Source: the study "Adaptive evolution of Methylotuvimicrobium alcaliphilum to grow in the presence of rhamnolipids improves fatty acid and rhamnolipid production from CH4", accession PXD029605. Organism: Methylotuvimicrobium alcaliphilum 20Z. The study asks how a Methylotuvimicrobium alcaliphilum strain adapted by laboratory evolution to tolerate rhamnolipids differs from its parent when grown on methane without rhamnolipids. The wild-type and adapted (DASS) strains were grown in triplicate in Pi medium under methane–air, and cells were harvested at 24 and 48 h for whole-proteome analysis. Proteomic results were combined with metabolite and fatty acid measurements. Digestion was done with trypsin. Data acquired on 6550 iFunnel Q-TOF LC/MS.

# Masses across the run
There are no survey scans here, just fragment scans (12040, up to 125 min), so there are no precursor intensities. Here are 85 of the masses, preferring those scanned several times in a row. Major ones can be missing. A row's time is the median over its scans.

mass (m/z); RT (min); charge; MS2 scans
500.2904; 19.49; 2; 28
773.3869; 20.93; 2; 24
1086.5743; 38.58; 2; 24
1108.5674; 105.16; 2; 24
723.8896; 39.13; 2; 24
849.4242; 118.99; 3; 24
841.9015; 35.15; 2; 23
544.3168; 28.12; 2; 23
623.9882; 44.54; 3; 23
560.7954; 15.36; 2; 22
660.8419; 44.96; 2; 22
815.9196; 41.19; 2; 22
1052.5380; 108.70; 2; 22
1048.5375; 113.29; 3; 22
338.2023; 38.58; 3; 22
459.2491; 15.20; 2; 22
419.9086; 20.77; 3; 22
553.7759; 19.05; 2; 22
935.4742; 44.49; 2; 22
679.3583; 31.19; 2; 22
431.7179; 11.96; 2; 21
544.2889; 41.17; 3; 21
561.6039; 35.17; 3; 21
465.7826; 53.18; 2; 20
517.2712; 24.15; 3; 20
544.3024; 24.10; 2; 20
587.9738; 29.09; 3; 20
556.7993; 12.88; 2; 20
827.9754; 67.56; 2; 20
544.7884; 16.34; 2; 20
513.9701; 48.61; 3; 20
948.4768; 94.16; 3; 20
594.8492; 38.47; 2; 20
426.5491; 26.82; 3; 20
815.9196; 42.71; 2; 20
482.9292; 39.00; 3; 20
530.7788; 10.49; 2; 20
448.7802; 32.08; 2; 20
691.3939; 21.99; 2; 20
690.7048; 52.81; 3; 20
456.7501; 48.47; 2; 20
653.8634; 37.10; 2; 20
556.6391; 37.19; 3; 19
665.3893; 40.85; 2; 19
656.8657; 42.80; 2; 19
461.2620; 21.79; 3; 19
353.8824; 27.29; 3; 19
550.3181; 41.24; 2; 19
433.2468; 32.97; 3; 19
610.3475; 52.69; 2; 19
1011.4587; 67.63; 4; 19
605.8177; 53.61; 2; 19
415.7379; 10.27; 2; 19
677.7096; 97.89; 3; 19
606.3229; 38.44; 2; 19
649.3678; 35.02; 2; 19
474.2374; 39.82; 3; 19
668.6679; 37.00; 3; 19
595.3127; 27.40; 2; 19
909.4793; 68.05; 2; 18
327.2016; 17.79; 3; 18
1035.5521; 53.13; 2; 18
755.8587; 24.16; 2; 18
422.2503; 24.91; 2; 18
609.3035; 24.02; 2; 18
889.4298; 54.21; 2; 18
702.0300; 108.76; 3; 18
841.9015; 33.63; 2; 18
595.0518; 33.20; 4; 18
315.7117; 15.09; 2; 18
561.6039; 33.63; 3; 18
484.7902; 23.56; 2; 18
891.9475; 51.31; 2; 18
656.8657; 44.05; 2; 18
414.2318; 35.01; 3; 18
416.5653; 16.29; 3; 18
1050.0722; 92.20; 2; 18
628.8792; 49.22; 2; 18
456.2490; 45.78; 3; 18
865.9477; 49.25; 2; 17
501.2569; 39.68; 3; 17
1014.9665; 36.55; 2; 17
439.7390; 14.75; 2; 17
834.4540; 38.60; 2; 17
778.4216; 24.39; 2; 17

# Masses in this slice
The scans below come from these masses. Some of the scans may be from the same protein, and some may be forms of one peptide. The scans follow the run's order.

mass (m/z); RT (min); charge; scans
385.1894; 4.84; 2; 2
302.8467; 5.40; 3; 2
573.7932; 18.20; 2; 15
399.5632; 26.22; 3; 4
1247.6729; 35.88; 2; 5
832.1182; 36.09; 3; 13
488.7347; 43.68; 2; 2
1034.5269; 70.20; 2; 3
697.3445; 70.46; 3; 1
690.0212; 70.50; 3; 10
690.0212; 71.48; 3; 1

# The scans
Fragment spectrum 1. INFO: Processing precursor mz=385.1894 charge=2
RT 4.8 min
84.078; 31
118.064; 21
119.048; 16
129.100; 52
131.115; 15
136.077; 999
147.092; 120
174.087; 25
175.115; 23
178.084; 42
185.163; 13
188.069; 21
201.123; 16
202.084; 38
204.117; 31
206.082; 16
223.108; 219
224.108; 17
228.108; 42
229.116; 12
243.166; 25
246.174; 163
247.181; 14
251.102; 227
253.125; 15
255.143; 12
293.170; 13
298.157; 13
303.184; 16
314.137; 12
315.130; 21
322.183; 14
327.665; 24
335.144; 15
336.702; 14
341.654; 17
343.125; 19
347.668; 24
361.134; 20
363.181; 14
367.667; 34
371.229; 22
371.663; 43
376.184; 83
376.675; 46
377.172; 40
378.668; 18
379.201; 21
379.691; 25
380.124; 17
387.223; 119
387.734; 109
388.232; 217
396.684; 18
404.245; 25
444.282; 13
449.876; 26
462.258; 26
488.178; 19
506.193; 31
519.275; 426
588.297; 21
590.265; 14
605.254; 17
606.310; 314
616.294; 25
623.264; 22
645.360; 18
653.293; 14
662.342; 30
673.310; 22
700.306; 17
Top hit: YSGSEVK [good]
Fragment annotation: 136.077 is Y immonium | 201.123 is int. EV-CO | 223.108 is a2 | 229.116 is int. EV | 251.102 is b2 | 361.134 is int. SGSE | 376.184 is precursor-H2O++ | 376.675 is precursor-NH3++ | 462.258 is y4 | 506.193 is b5-H2O | 519.275 is y5 | 588.297 is y6-H2O | 605.254 is b6-H2O | 606.310 is y6 | 623.264 is b6

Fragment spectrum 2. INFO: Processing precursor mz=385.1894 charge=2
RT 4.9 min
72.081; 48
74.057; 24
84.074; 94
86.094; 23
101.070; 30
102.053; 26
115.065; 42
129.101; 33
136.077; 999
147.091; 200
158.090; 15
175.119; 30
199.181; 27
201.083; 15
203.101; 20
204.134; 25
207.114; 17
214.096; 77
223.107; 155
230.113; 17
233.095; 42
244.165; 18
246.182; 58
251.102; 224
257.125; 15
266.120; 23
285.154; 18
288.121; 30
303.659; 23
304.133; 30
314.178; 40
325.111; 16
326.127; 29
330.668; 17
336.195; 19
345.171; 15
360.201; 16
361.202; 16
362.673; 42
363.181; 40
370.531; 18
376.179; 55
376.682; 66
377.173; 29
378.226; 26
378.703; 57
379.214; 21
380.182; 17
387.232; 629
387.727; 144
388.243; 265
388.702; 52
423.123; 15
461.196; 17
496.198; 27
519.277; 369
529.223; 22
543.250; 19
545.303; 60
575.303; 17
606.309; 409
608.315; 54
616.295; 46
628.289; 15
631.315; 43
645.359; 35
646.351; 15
Same precursor as scan 1 and at about the same time. Recurring here: scan 1's b2, y5 and y6.
Top hit: YSGSEVK [fair]
Fragment annotation: 72.081 is V immonium | 129.101 is y1-H2O | 136.077 is Y immonium | 223.107 is a2 | 233.095 is b2-H2O | 246.182 is y2 | 251.102 is b2 | 303.659 is y6++ | 376.179 is precursor-H2O++ | 376.682 is precursor-NH3++ | 519.277 is y5 | 606.309 is y6

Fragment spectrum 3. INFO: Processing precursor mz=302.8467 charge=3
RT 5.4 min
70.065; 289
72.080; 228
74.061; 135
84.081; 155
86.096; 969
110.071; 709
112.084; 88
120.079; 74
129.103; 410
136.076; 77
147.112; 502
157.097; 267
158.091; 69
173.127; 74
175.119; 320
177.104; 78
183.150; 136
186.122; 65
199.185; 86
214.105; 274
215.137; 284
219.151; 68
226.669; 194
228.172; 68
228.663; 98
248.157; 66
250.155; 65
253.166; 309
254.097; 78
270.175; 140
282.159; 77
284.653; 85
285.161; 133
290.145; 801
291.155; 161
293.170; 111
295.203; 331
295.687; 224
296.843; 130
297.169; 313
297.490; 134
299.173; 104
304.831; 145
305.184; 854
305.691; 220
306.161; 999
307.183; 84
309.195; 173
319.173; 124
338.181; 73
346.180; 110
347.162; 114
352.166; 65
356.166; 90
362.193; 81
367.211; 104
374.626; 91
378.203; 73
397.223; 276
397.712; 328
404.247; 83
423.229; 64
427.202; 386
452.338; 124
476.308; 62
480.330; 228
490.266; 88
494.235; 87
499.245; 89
Top hit: IRPLHDR [firm]
Fragment annotation: 70.065 is P immonium | 86.096 is L/I immonium | 110.071 is H immonium | 158.091 is y1-NH3 | 175.119 is y1 | 214.105 is y3++ | 253.166 is b2-NH3 | 290.145 is y2 | 296.843 is precursor-H2O+++ | 297.169 is precursor-NH3+++ | 309.195 is b5++ | 319.173 is y5++ | 397.223 is y6++ | 427.202 is y3 | 480.330 is b4

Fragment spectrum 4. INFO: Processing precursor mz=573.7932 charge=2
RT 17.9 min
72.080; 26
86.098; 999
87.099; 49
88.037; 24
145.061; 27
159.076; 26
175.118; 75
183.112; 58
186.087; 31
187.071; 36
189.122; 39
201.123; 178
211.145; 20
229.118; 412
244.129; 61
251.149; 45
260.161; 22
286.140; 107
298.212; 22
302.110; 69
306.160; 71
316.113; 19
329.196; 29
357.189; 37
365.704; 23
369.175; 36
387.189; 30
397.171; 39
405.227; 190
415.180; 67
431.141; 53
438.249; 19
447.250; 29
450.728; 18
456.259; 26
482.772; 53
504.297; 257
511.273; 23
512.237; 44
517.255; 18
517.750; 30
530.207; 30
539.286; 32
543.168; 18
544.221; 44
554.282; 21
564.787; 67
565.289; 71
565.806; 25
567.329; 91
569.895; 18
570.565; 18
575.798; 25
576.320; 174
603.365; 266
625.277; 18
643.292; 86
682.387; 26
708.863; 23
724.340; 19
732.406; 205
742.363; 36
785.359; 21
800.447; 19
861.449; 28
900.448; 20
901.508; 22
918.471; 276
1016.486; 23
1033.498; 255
Top hit: IDGEEVVVMR [firm]
Fragment annotation: 72.080 is V immonium | 86.098 is L/I immonium | 159.076 is int. GE-CO | 175.118 is y1 | 187.071 is int. GE | 201.123 is a2 | 229.118 is b2 | 286.140 is b3 | 298.212 is int. VVV | 306.160 is y2 | 316.113 is int. GEE | 387.189 is a4 | 397.171 is b4-H2O | 405.227 is y3 | 415.180 is b4 | 431.141 is int. DGEE | 450.728 is y8-H2O++ | 504.297 is y4 | 517.255 is y9++ | 544.221 is b5 | 564.787 is precursor-H2O++ | 565.289 is precursor-H2O++ isotope | 603.365 is y5 | 625.277 is b6-H2O | 643.292 is b6 | 732.406 is y6 | 742.363 is b7 | 861.449 is y7 | 918.471 is y8 | 1033.498 is y9

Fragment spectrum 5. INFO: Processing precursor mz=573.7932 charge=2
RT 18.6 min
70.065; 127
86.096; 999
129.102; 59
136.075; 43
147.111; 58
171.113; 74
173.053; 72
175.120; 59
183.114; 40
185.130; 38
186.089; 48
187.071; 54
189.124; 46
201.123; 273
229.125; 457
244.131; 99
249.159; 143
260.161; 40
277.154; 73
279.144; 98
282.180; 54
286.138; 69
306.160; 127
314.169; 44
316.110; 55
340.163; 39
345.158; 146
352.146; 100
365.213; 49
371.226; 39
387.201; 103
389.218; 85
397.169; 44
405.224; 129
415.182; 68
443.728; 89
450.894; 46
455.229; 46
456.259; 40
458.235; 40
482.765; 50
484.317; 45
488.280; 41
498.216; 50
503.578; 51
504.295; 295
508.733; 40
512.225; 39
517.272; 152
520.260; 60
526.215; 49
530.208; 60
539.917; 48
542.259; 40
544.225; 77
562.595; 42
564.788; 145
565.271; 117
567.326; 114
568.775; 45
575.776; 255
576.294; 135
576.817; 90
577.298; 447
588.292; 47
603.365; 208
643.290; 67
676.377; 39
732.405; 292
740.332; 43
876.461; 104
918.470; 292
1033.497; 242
Same precursor as scan 4. The peaks in common include scan 4's y1, y2, y3, y4, y5, y6, y8 and y9.
Top hit: IDGEEVVVMR [firm]
Fragment annotation: 86.096 is L/I immonium | 175.120 is y1 | 187.071 is int. GE | 201.123 is a2 | 286.138 is b3 | 306.160 is y2 | 397.169 is b4-H2O | 405.224 is y3 | 415.182 is b4 | 504.295 is y4 | 508.733 is y9-NH3++ | 526.215 is b5-H2O | 544.225 is b5 | 564.788 is precursor-H2O++ | 603.365 is y5 | 643.290 is b6 | 732.405 is y6 | 918.470 is y8 | 1033.497 is y9

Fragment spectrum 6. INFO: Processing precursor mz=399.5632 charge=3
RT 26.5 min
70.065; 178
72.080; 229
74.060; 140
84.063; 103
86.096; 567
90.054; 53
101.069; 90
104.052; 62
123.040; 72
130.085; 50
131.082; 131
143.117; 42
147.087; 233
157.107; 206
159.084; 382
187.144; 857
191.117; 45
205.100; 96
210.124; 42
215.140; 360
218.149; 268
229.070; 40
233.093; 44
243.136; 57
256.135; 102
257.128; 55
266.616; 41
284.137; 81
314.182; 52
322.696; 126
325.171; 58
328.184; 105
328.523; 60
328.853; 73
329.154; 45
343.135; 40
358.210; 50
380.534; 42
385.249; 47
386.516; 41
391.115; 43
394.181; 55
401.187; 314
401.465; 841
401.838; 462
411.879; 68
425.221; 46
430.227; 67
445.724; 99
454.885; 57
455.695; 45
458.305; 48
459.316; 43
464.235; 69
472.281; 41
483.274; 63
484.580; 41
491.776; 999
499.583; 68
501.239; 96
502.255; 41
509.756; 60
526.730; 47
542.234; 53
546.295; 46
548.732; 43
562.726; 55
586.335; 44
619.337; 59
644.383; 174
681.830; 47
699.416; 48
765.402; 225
Top hit: TLPWLRPDAK [firm]
Fragment annotation: 70.065 is P immonium | 74.060 is y1++ | 86.096 is L/I immonium | 130.085 is y1-NH3 | 187.144 is a2 | 215.140 is b2 | 218.149 is y2 | 430.227 is y4 | 491.776 is y8++ | 586.335 is y5 | 699.416 is y6 | 765.402 is int. PWLRPD

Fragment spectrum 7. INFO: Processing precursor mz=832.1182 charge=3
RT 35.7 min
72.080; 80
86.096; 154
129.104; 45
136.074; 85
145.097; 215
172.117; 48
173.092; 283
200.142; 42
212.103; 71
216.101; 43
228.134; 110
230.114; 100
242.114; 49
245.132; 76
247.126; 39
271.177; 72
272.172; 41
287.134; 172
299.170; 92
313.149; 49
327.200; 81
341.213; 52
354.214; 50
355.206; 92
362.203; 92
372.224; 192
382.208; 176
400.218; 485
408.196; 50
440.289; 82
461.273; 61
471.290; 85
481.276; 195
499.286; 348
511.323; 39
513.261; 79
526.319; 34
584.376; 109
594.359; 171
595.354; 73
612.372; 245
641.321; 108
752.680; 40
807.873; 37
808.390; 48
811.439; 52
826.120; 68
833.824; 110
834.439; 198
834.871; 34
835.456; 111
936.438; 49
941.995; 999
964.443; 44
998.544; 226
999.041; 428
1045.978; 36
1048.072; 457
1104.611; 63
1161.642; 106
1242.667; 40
Top hit: TAGGIVLPGSAAEKPSQGEVLAVGTGK [good]
Fragment annotation: 72.080 is V immonium | 86.096 is L/I immonium | 129.104 is y1-H2O | 145.097 is a2 | 173.092 is b2 | 212.103 is b3-H2O | 228.134 is int. GGI | 230.114 is b3 | 242.114 is int. PGS | 287.134 is b4 | 299.170 is int. AGGI | 313.149 is int. PSQ | 327.200 is int. GGIV | 362.203 is y4 | 372.224 is a5 | 382.208 is b5-H2O | 400.218 is b5 | 461.273 is y5 | 471.290 is a6 | 481.276 is b6-H2O | 499.286 is b6 | 584.376 is a7 | 594.359 is b7-H2O | 612.372 is b7 | 811.439 is b18++ | 826.120 is precursor-H2O+++ | 941.995 is y20++ | 998.544 is y21++ | 999.041 is y21++ isotope | 1048.072 is y22++ | 1104.611 is y23++ | 1161.642 is y25++ | 1242.667 is y13

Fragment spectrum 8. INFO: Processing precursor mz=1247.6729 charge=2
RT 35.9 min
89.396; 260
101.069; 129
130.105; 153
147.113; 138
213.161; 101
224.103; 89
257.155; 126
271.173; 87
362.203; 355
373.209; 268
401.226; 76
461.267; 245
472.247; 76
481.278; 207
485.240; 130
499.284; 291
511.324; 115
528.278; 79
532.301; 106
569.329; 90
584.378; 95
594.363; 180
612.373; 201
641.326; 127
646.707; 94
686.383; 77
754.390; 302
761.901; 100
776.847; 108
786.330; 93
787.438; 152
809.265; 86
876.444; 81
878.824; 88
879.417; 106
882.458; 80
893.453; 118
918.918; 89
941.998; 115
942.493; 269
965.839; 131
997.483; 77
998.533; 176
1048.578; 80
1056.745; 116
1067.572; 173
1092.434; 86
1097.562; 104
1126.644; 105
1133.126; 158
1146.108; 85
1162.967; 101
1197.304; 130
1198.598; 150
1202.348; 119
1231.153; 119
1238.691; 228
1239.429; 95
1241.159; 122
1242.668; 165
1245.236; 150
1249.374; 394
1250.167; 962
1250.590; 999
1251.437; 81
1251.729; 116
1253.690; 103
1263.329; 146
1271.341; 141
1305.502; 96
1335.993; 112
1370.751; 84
The same neutral mass as scan 7, at another charge and at about the same time. Shared peaks include scan 7's b6, b7, y4, y5, y13, y20++ and y21++.
Top hit: TAGGIVLPGSAAEKPSQGEVLAVGTGK [good]
Fragment annotation: 101.069 is Q immonium | 147.113 is y1 | 362.203 is y4 | 461.267 is y5 | 481.278 is b6-H2O | 499.284 is b6 | 532.301 is y6 | 584.378 is a7 | 594.363 is b7-H2O | 612.373 is b7 | 893.453 is y19++ | 941.998 is y20++ | 998.533 is y21++ | 1133.126 is y24++ | 1146.108 is b25++ | 1238.691 is precursor-H2O++ | 1242.668 is y13 | 1370.751 is y14

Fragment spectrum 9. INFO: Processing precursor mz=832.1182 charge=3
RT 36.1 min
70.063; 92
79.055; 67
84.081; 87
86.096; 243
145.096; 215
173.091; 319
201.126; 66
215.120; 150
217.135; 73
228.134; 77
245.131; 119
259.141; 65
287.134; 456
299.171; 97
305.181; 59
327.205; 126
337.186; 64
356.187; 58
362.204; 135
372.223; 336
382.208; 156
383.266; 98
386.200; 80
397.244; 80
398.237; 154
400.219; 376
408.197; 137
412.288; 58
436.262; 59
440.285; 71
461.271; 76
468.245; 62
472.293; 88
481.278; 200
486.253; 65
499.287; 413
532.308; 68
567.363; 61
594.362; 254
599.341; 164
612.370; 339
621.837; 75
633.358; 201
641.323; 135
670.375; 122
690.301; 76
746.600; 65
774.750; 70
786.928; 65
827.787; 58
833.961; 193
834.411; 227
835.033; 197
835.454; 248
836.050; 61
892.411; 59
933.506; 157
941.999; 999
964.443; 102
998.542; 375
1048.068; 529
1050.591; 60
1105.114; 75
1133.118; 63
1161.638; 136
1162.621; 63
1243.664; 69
The same precursor as scan 7 and at about the same time. Shared peaks include scan 7's b6, b7, y4, y5, y20++, y21++, y22++ and y25++.
Top hit: TAGGIVLPGSAAEKPSQGEVLAVGTGK [good]
Fragment annotation: 70.063 is P immonium | 84.081 is K-NH3 immonium | 86.096 is L/I immonium | 145.096 is a2 | 173.091 is b2 | 228.134 is int. GGI | 259.141 is a4 | 287.134 is b4 | 299.171 is int. AGGI | 305.181 is y3 | 327.205 is int. GGIV | 362.204 is y4 | 372.223 is a5 | 382.208 is b5-H2O | 383.266 is int. GIVL | 400.219 is b5 | 461.271 is y5 | 481.278 is b6-H2O | 499.287 is b6 | 532.308 is y6 | 594.362 is b7-H2O | 612.370 is b7 | 621.837 is y13++ | 835.454 is b10-H2O | 941.999 is y20++ | 998.542 is y21++ | 1048.068 is y22++ | 1133.118 is y24++ | 1161.638 is y25++

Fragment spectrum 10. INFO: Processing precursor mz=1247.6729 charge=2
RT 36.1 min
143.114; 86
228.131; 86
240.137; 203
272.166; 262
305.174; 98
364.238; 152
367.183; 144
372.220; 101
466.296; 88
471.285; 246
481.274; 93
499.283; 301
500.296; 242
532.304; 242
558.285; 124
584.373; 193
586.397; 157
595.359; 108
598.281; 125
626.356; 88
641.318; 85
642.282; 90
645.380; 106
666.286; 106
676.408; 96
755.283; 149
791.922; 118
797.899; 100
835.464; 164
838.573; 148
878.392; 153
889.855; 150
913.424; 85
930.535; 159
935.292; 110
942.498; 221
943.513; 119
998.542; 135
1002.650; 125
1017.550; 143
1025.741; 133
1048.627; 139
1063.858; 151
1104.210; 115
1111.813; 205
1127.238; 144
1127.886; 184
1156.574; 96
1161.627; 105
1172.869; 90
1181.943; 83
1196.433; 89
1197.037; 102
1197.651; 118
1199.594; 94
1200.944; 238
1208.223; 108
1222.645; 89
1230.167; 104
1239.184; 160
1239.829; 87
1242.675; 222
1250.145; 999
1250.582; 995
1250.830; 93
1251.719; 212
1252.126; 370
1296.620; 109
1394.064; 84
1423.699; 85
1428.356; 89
The same precursor as scan 8 and at about the same time. Shared peaks include scan 8's b6, y6, y13 and y21++.
Top hit: TAGGIVLPGSAAEKPSQGEVLAVGTGK [tentative]
Fragment annotation: 481.274 is b6-H2O | 499.283 is b6 | 532.304 is y6 | 835.464 is b10-H2O | 930.535 is y10 | 998.542 is y21++ | 1017.550 is b22++ | 1161.627 is y25++ | 1239.184 is precursor-NH3++ | 1242.675 is y13

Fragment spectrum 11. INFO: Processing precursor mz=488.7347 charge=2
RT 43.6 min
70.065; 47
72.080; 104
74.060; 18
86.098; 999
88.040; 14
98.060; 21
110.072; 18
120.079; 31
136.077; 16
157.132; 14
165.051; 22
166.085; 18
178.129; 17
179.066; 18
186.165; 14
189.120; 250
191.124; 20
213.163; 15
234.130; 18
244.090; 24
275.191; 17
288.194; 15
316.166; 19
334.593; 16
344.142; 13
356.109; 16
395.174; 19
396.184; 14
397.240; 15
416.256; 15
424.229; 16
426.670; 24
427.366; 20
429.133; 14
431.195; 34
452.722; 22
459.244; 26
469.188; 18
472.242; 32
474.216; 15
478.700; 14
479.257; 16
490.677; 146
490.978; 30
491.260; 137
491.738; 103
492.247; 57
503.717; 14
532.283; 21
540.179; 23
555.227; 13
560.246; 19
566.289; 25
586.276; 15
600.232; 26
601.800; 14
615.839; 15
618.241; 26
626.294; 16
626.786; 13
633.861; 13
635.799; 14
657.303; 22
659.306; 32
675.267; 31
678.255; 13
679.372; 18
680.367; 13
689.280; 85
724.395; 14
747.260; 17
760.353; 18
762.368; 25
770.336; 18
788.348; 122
Top hit: EEDIMAVLG [good]
Fragment annotation: 72.080 is V immonium | 86.098 is L/I immonium | 88.040 is D immonium | 189.120 is y2 | 288.194 is y3 | 316.166 is int. IMA | 356.109 is b3-H2O | 431.195 is int. DIMA | 469.188 is b4-H2O | 600.232 is b5-H2O | 618.241 is b5 | 689.280 is b6 | 760.353 is a7 | 770.336 is b7-H2O | 788.348 is b7

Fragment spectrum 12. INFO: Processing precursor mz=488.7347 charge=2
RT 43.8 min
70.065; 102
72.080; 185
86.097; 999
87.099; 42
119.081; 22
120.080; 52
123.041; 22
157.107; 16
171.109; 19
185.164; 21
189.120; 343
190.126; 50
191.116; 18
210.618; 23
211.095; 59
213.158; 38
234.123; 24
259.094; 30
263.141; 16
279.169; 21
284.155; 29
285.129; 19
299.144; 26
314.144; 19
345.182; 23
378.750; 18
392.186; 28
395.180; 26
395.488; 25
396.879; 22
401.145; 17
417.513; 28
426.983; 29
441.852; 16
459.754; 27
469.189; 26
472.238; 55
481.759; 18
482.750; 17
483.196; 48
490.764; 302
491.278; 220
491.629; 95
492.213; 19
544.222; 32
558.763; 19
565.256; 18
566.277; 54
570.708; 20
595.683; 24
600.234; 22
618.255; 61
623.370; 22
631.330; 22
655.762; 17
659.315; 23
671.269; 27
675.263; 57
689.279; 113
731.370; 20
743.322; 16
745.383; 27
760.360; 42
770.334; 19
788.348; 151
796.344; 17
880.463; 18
The same precursor as scan 11 and at about the same time. Shared peaks include that scan's b5, b6 and b7.
Top hit: EEDIMAVLG [good]
Fragment annotation: 72.080 is V immonium | 86.097 is L/I immonium | 87.099 is L/I immonium isotope | 259.094 is b2 | 469.189 is b4-H2O | 600.234 is b5-H2O | 618.255 is b5 | 671.269 is b6-H2O | 689.279 is b6 | 770.334 is b7-H2O | 788.348 is b7

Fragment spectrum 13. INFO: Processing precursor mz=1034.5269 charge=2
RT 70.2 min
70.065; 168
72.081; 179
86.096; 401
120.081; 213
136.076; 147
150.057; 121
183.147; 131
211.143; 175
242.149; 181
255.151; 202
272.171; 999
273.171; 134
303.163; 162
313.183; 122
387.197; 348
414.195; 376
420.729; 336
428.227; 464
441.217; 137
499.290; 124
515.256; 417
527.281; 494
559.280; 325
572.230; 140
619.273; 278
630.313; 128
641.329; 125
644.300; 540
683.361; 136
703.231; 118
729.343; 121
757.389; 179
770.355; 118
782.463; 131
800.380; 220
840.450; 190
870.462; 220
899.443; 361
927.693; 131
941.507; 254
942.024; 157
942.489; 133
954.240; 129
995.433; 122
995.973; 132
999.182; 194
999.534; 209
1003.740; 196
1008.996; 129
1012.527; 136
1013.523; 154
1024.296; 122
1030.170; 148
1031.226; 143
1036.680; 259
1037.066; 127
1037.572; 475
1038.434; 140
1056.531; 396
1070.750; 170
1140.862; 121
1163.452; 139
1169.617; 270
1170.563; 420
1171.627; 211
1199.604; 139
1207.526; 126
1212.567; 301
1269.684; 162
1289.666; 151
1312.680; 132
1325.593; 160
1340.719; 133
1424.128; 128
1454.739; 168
Top hit: VADQISDAVLDALLEQDPR [firm]
Fragment annotation: 70.065 is P immonium | 72.081 is V immonium | 86.096 is L/I immonium | 272.171 is y2 | 387.197 is y3 | 414.195 is b4 | 499.290 is a5 | 515.256 is y4 | 527.281 is b5 | 644.300 is y5 | 729.343 is b7 | 757.389 is y6 | 800.380 is b8 | 870.462 is y7 | 899.443 is b9 | 941.507 is y8 | 1012.527 is b10 | 1013.523 is b10 isotope | 1056.531 is y9 | 1169.617 is y10 | 1454.739 is y13

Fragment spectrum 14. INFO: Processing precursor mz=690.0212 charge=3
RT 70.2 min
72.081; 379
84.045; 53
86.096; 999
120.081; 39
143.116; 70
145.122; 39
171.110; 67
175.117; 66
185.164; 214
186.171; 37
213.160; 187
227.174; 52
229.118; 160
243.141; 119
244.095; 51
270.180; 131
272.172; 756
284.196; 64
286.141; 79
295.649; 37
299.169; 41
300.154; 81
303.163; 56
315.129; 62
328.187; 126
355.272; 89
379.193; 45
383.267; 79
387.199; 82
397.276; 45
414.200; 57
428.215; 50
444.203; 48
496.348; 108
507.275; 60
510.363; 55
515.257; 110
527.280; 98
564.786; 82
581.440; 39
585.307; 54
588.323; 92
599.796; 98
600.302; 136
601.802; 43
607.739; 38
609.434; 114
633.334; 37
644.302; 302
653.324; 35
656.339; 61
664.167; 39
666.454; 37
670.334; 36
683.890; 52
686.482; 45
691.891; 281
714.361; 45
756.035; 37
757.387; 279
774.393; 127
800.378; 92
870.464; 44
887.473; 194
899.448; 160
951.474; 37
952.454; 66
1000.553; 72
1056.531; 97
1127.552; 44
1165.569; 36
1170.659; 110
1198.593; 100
Same neutral mass as scan 13, at another charge and at about the same time. Shared peaks include scan 13's b9, y2, y3, y4, y5, y6, y7 and y9.
Top hit: VADQISDAVLDALLEQDPR [firm]
Fragment annotation: 72.081 is V immonium | 84.045 is E-H2O immonium | 86.096 is L/I immonium | 143.116 is a2 | 171.110 is b2 | 175.117 is y1 | 185.164 is int. VL-CO | 213.160 is int. VL | 227.174 is int. LL | 229.118 is int. LD | 272.172 is y2 | 284.196 is int. AVL | 286.141 is b3 | 300.154 is int. LDA | 315.129 is int. ADQ | 328.187 is int. VLD | 379.193 is y6++ | 387.199 is y3 | 414.200 is b4 | 428.215 is int. ADQI | 515.257 is y4 | 527.280 is b5 | 585.307 is y10++ | 644.302 is y5 | 757.387 is y6 | 800.378 is b8 | 870.464 is y7 | 899.448 is b9 | 1056.531 is y9 | 1127.552 is b11 | 1198.593 is b12

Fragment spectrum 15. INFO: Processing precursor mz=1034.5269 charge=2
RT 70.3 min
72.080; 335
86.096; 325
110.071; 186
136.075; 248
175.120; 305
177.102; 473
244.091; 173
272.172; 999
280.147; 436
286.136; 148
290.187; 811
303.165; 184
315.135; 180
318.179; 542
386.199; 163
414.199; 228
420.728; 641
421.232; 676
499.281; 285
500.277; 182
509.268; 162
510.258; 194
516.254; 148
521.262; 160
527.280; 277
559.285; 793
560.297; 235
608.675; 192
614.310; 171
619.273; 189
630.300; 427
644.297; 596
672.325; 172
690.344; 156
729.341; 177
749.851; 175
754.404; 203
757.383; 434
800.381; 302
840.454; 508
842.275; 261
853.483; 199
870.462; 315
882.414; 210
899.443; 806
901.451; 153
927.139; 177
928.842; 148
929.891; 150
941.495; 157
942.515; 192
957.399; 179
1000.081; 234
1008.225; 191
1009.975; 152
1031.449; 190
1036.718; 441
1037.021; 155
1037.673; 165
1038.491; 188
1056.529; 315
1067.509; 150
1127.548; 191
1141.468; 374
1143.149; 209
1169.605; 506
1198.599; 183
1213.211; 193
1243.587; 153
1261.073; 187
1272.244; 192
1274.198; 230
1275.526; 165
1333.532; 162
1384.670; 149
The same precursor as scan 13 and at about the same time. The peaks in common include that scan's b9, y2, y5, y6, y7, y8, y9 and y10.
Top hit: VADQISDAVLDALLEQDPR [firm]
Fragment annotation: 72.080 is V immonium | 86.096 is L/I immonium | 175.120 is y1 | 272.172 is y2 | 286.136 is b3 | 386.199 is a4 | 414.199 is b4 | 509.268 is b5-H2O | 510.258 is b5-NH3 | 527.280 is b5 | 614.310 is b6 | 644.297 is y5 | 729.341 is b7 | 757.383 is y6 | 800.381 is b8 | 870.462 is y7 | 882.414 is b9-NH3 | 899.443 is b9 | 941.495 is y8 | 1056.529 is y9 | 1127.548 is b11 | 1169.605 is y10 | 1198.599 is b12

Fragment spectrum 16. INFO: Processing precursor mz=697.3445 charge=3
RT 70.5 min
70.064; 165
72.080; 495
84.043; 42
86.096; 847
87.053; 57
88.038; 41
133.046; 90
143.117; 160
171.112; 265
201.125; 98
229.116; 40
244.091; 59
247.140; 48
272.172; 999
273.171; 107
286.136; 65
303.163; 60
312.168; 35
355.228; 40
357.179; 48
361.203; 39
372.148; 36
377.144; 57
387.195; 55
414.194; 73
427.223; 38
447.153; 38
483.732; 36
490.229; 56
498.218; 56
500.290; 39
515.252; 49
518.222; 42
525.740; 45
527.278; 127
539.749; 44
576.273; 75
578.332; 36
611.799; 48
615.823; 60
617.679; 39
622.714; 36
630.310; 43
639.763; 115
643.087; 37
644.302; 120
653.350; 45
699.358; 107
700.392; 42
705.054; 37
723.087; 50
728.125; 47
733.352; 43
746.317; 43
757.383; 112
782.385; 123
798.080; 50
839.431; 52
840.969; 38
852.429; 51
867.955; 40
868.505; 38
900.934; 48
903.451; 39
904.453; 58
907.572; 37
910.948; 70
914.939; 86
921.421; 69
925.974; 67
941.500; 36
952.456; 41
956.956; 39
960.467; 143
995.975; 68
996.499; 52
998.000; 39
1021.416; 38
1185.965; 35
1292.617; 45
Against scan 14, the neutral mass is about 21.97 Da heavier. The peaks in common include scan 14's b3, b4, b5, y2, y3, y4, y5 and y6. Moved by the same mass: scan 14's b9 to 921.421.
Top hit: VADQISDAVLDALLEQDPR, carrying a sodium ion in place of a proton (+21.982 Da) at an undetermined site [good]
Fragment annotation: 70.064 is P immonium | 72.080 is V immonium | 84.043 is E-H2O immonium | 86.096 is L/I immonium | 88.038 is D immonium | 143.117 is a2 | 171.112 is b2 | 229.116 is int. LD | 244.091 is int. DQ | 272.172 is y2 | 286.136 is b3 | 387.195 is y3 | 414.194 is b4 | 427.223 is y7-NH3++ | 498.218 is y4-NH3 | 515.252 is y4 | 527.278 is b5 | 644.302 is y5 | 757.383 is y6 | 782.385 is y14++ | 921.421 is b9 | 941.500 is y8 | 960.467 is y17++ | 995.975 is y18++

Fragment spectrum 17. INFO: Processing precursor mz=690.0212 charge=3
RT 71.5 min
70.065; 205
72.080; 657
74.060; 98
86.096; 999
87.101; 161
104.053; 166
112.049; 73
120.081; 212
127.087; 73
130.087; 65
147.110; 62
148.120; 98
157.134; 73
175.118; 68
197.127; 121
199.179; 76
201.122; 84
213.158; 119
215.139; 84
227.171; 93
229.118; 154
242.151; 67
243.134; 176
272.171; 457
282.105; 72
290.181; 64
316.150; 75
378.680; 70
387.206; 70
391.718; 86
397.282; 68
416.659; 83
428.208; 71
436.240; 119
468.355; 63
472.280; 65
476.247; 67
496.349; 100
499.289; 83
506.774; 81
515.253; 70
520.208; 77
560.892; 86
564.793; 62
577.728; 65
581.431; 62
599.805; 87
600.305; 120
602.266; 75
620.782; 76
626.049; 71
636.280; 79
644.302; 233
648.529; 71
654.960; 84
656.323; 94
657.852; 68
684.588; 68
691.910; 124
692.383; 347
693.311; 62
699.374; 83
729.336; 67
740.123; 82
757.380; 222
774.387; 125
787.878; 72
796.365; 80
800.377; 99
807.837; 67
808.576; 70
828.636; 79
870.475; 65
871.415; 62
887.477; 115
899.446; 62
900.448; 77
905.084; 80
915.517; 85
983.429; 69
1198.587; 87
Same precursor as scan 14. Shared peaks include that scan's b12, y1, y2, y3, y4, y5, y6 and y7.
Top hit: VADQISDAVLDALLEQDPR [firm]
Fragment annotation: 70.065 is P immonium | 72.080 is V immonium | 86.096 is L/I immonium | 87.101 is L/I immonium isotope | 175.118 is y1 | 272.171 is y2 | 316.150 is int. ISD | 387.206 is y3 | 515.253 is y4 | 644.302 is y5 | 729.336 is b7 | 757.380 is y6 | 800.377 is b8 | 870.475 is y7 | 899.446 is b9 | 1198.587 is b12

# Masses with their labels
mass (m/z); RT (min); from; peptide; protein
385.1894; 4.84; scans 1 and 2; YSGSEVK; groS
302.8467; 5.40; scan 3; IRPLHDR; groS
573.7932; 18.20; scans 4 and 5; IDGEEVVVMR; groS
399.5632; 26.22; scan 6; TLPWLRPDAK; metK
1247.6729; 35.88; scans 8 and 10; TAGGIVLPGSAAEKPSQGEVLAVGTGK; groS
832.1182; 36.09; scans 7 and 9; TAGGIVLPGSAAEKPSQGEVLAVGTGK; groS
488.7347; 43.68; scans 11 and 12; EEDIMAVLG; groS
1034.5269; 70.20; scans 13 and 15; VADQISDAVLDALLEQDPR; metK
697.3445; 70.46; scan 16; VADQISDAVLDALLEQDPR plus a sodium ion in place of a proton (+21.982 Da), site not determined; metK
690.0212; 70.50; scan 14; VADQISDAVLDALLEQDPR; metK
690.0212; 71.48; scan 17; VADQISDAVLDALLEQDPR; metK

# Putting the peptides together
- Scans 1, 3, 4, 5, 7, 8, 9, 11 and 12: 5 peptides of Co-chaperonin GroES (groS, G4SW71). These scans cover residues 3-9, 21-47 and 70-95 of its 95 residues. Scans 2 and 10 may belong here too.
- Scans 6, 13, 14, 15, 16 and 17: 2 peptides of S-adenosylmethionine synthase (metK, G4SUH1). These scans cover residues 20-38 and 158-167 of its 386 residues.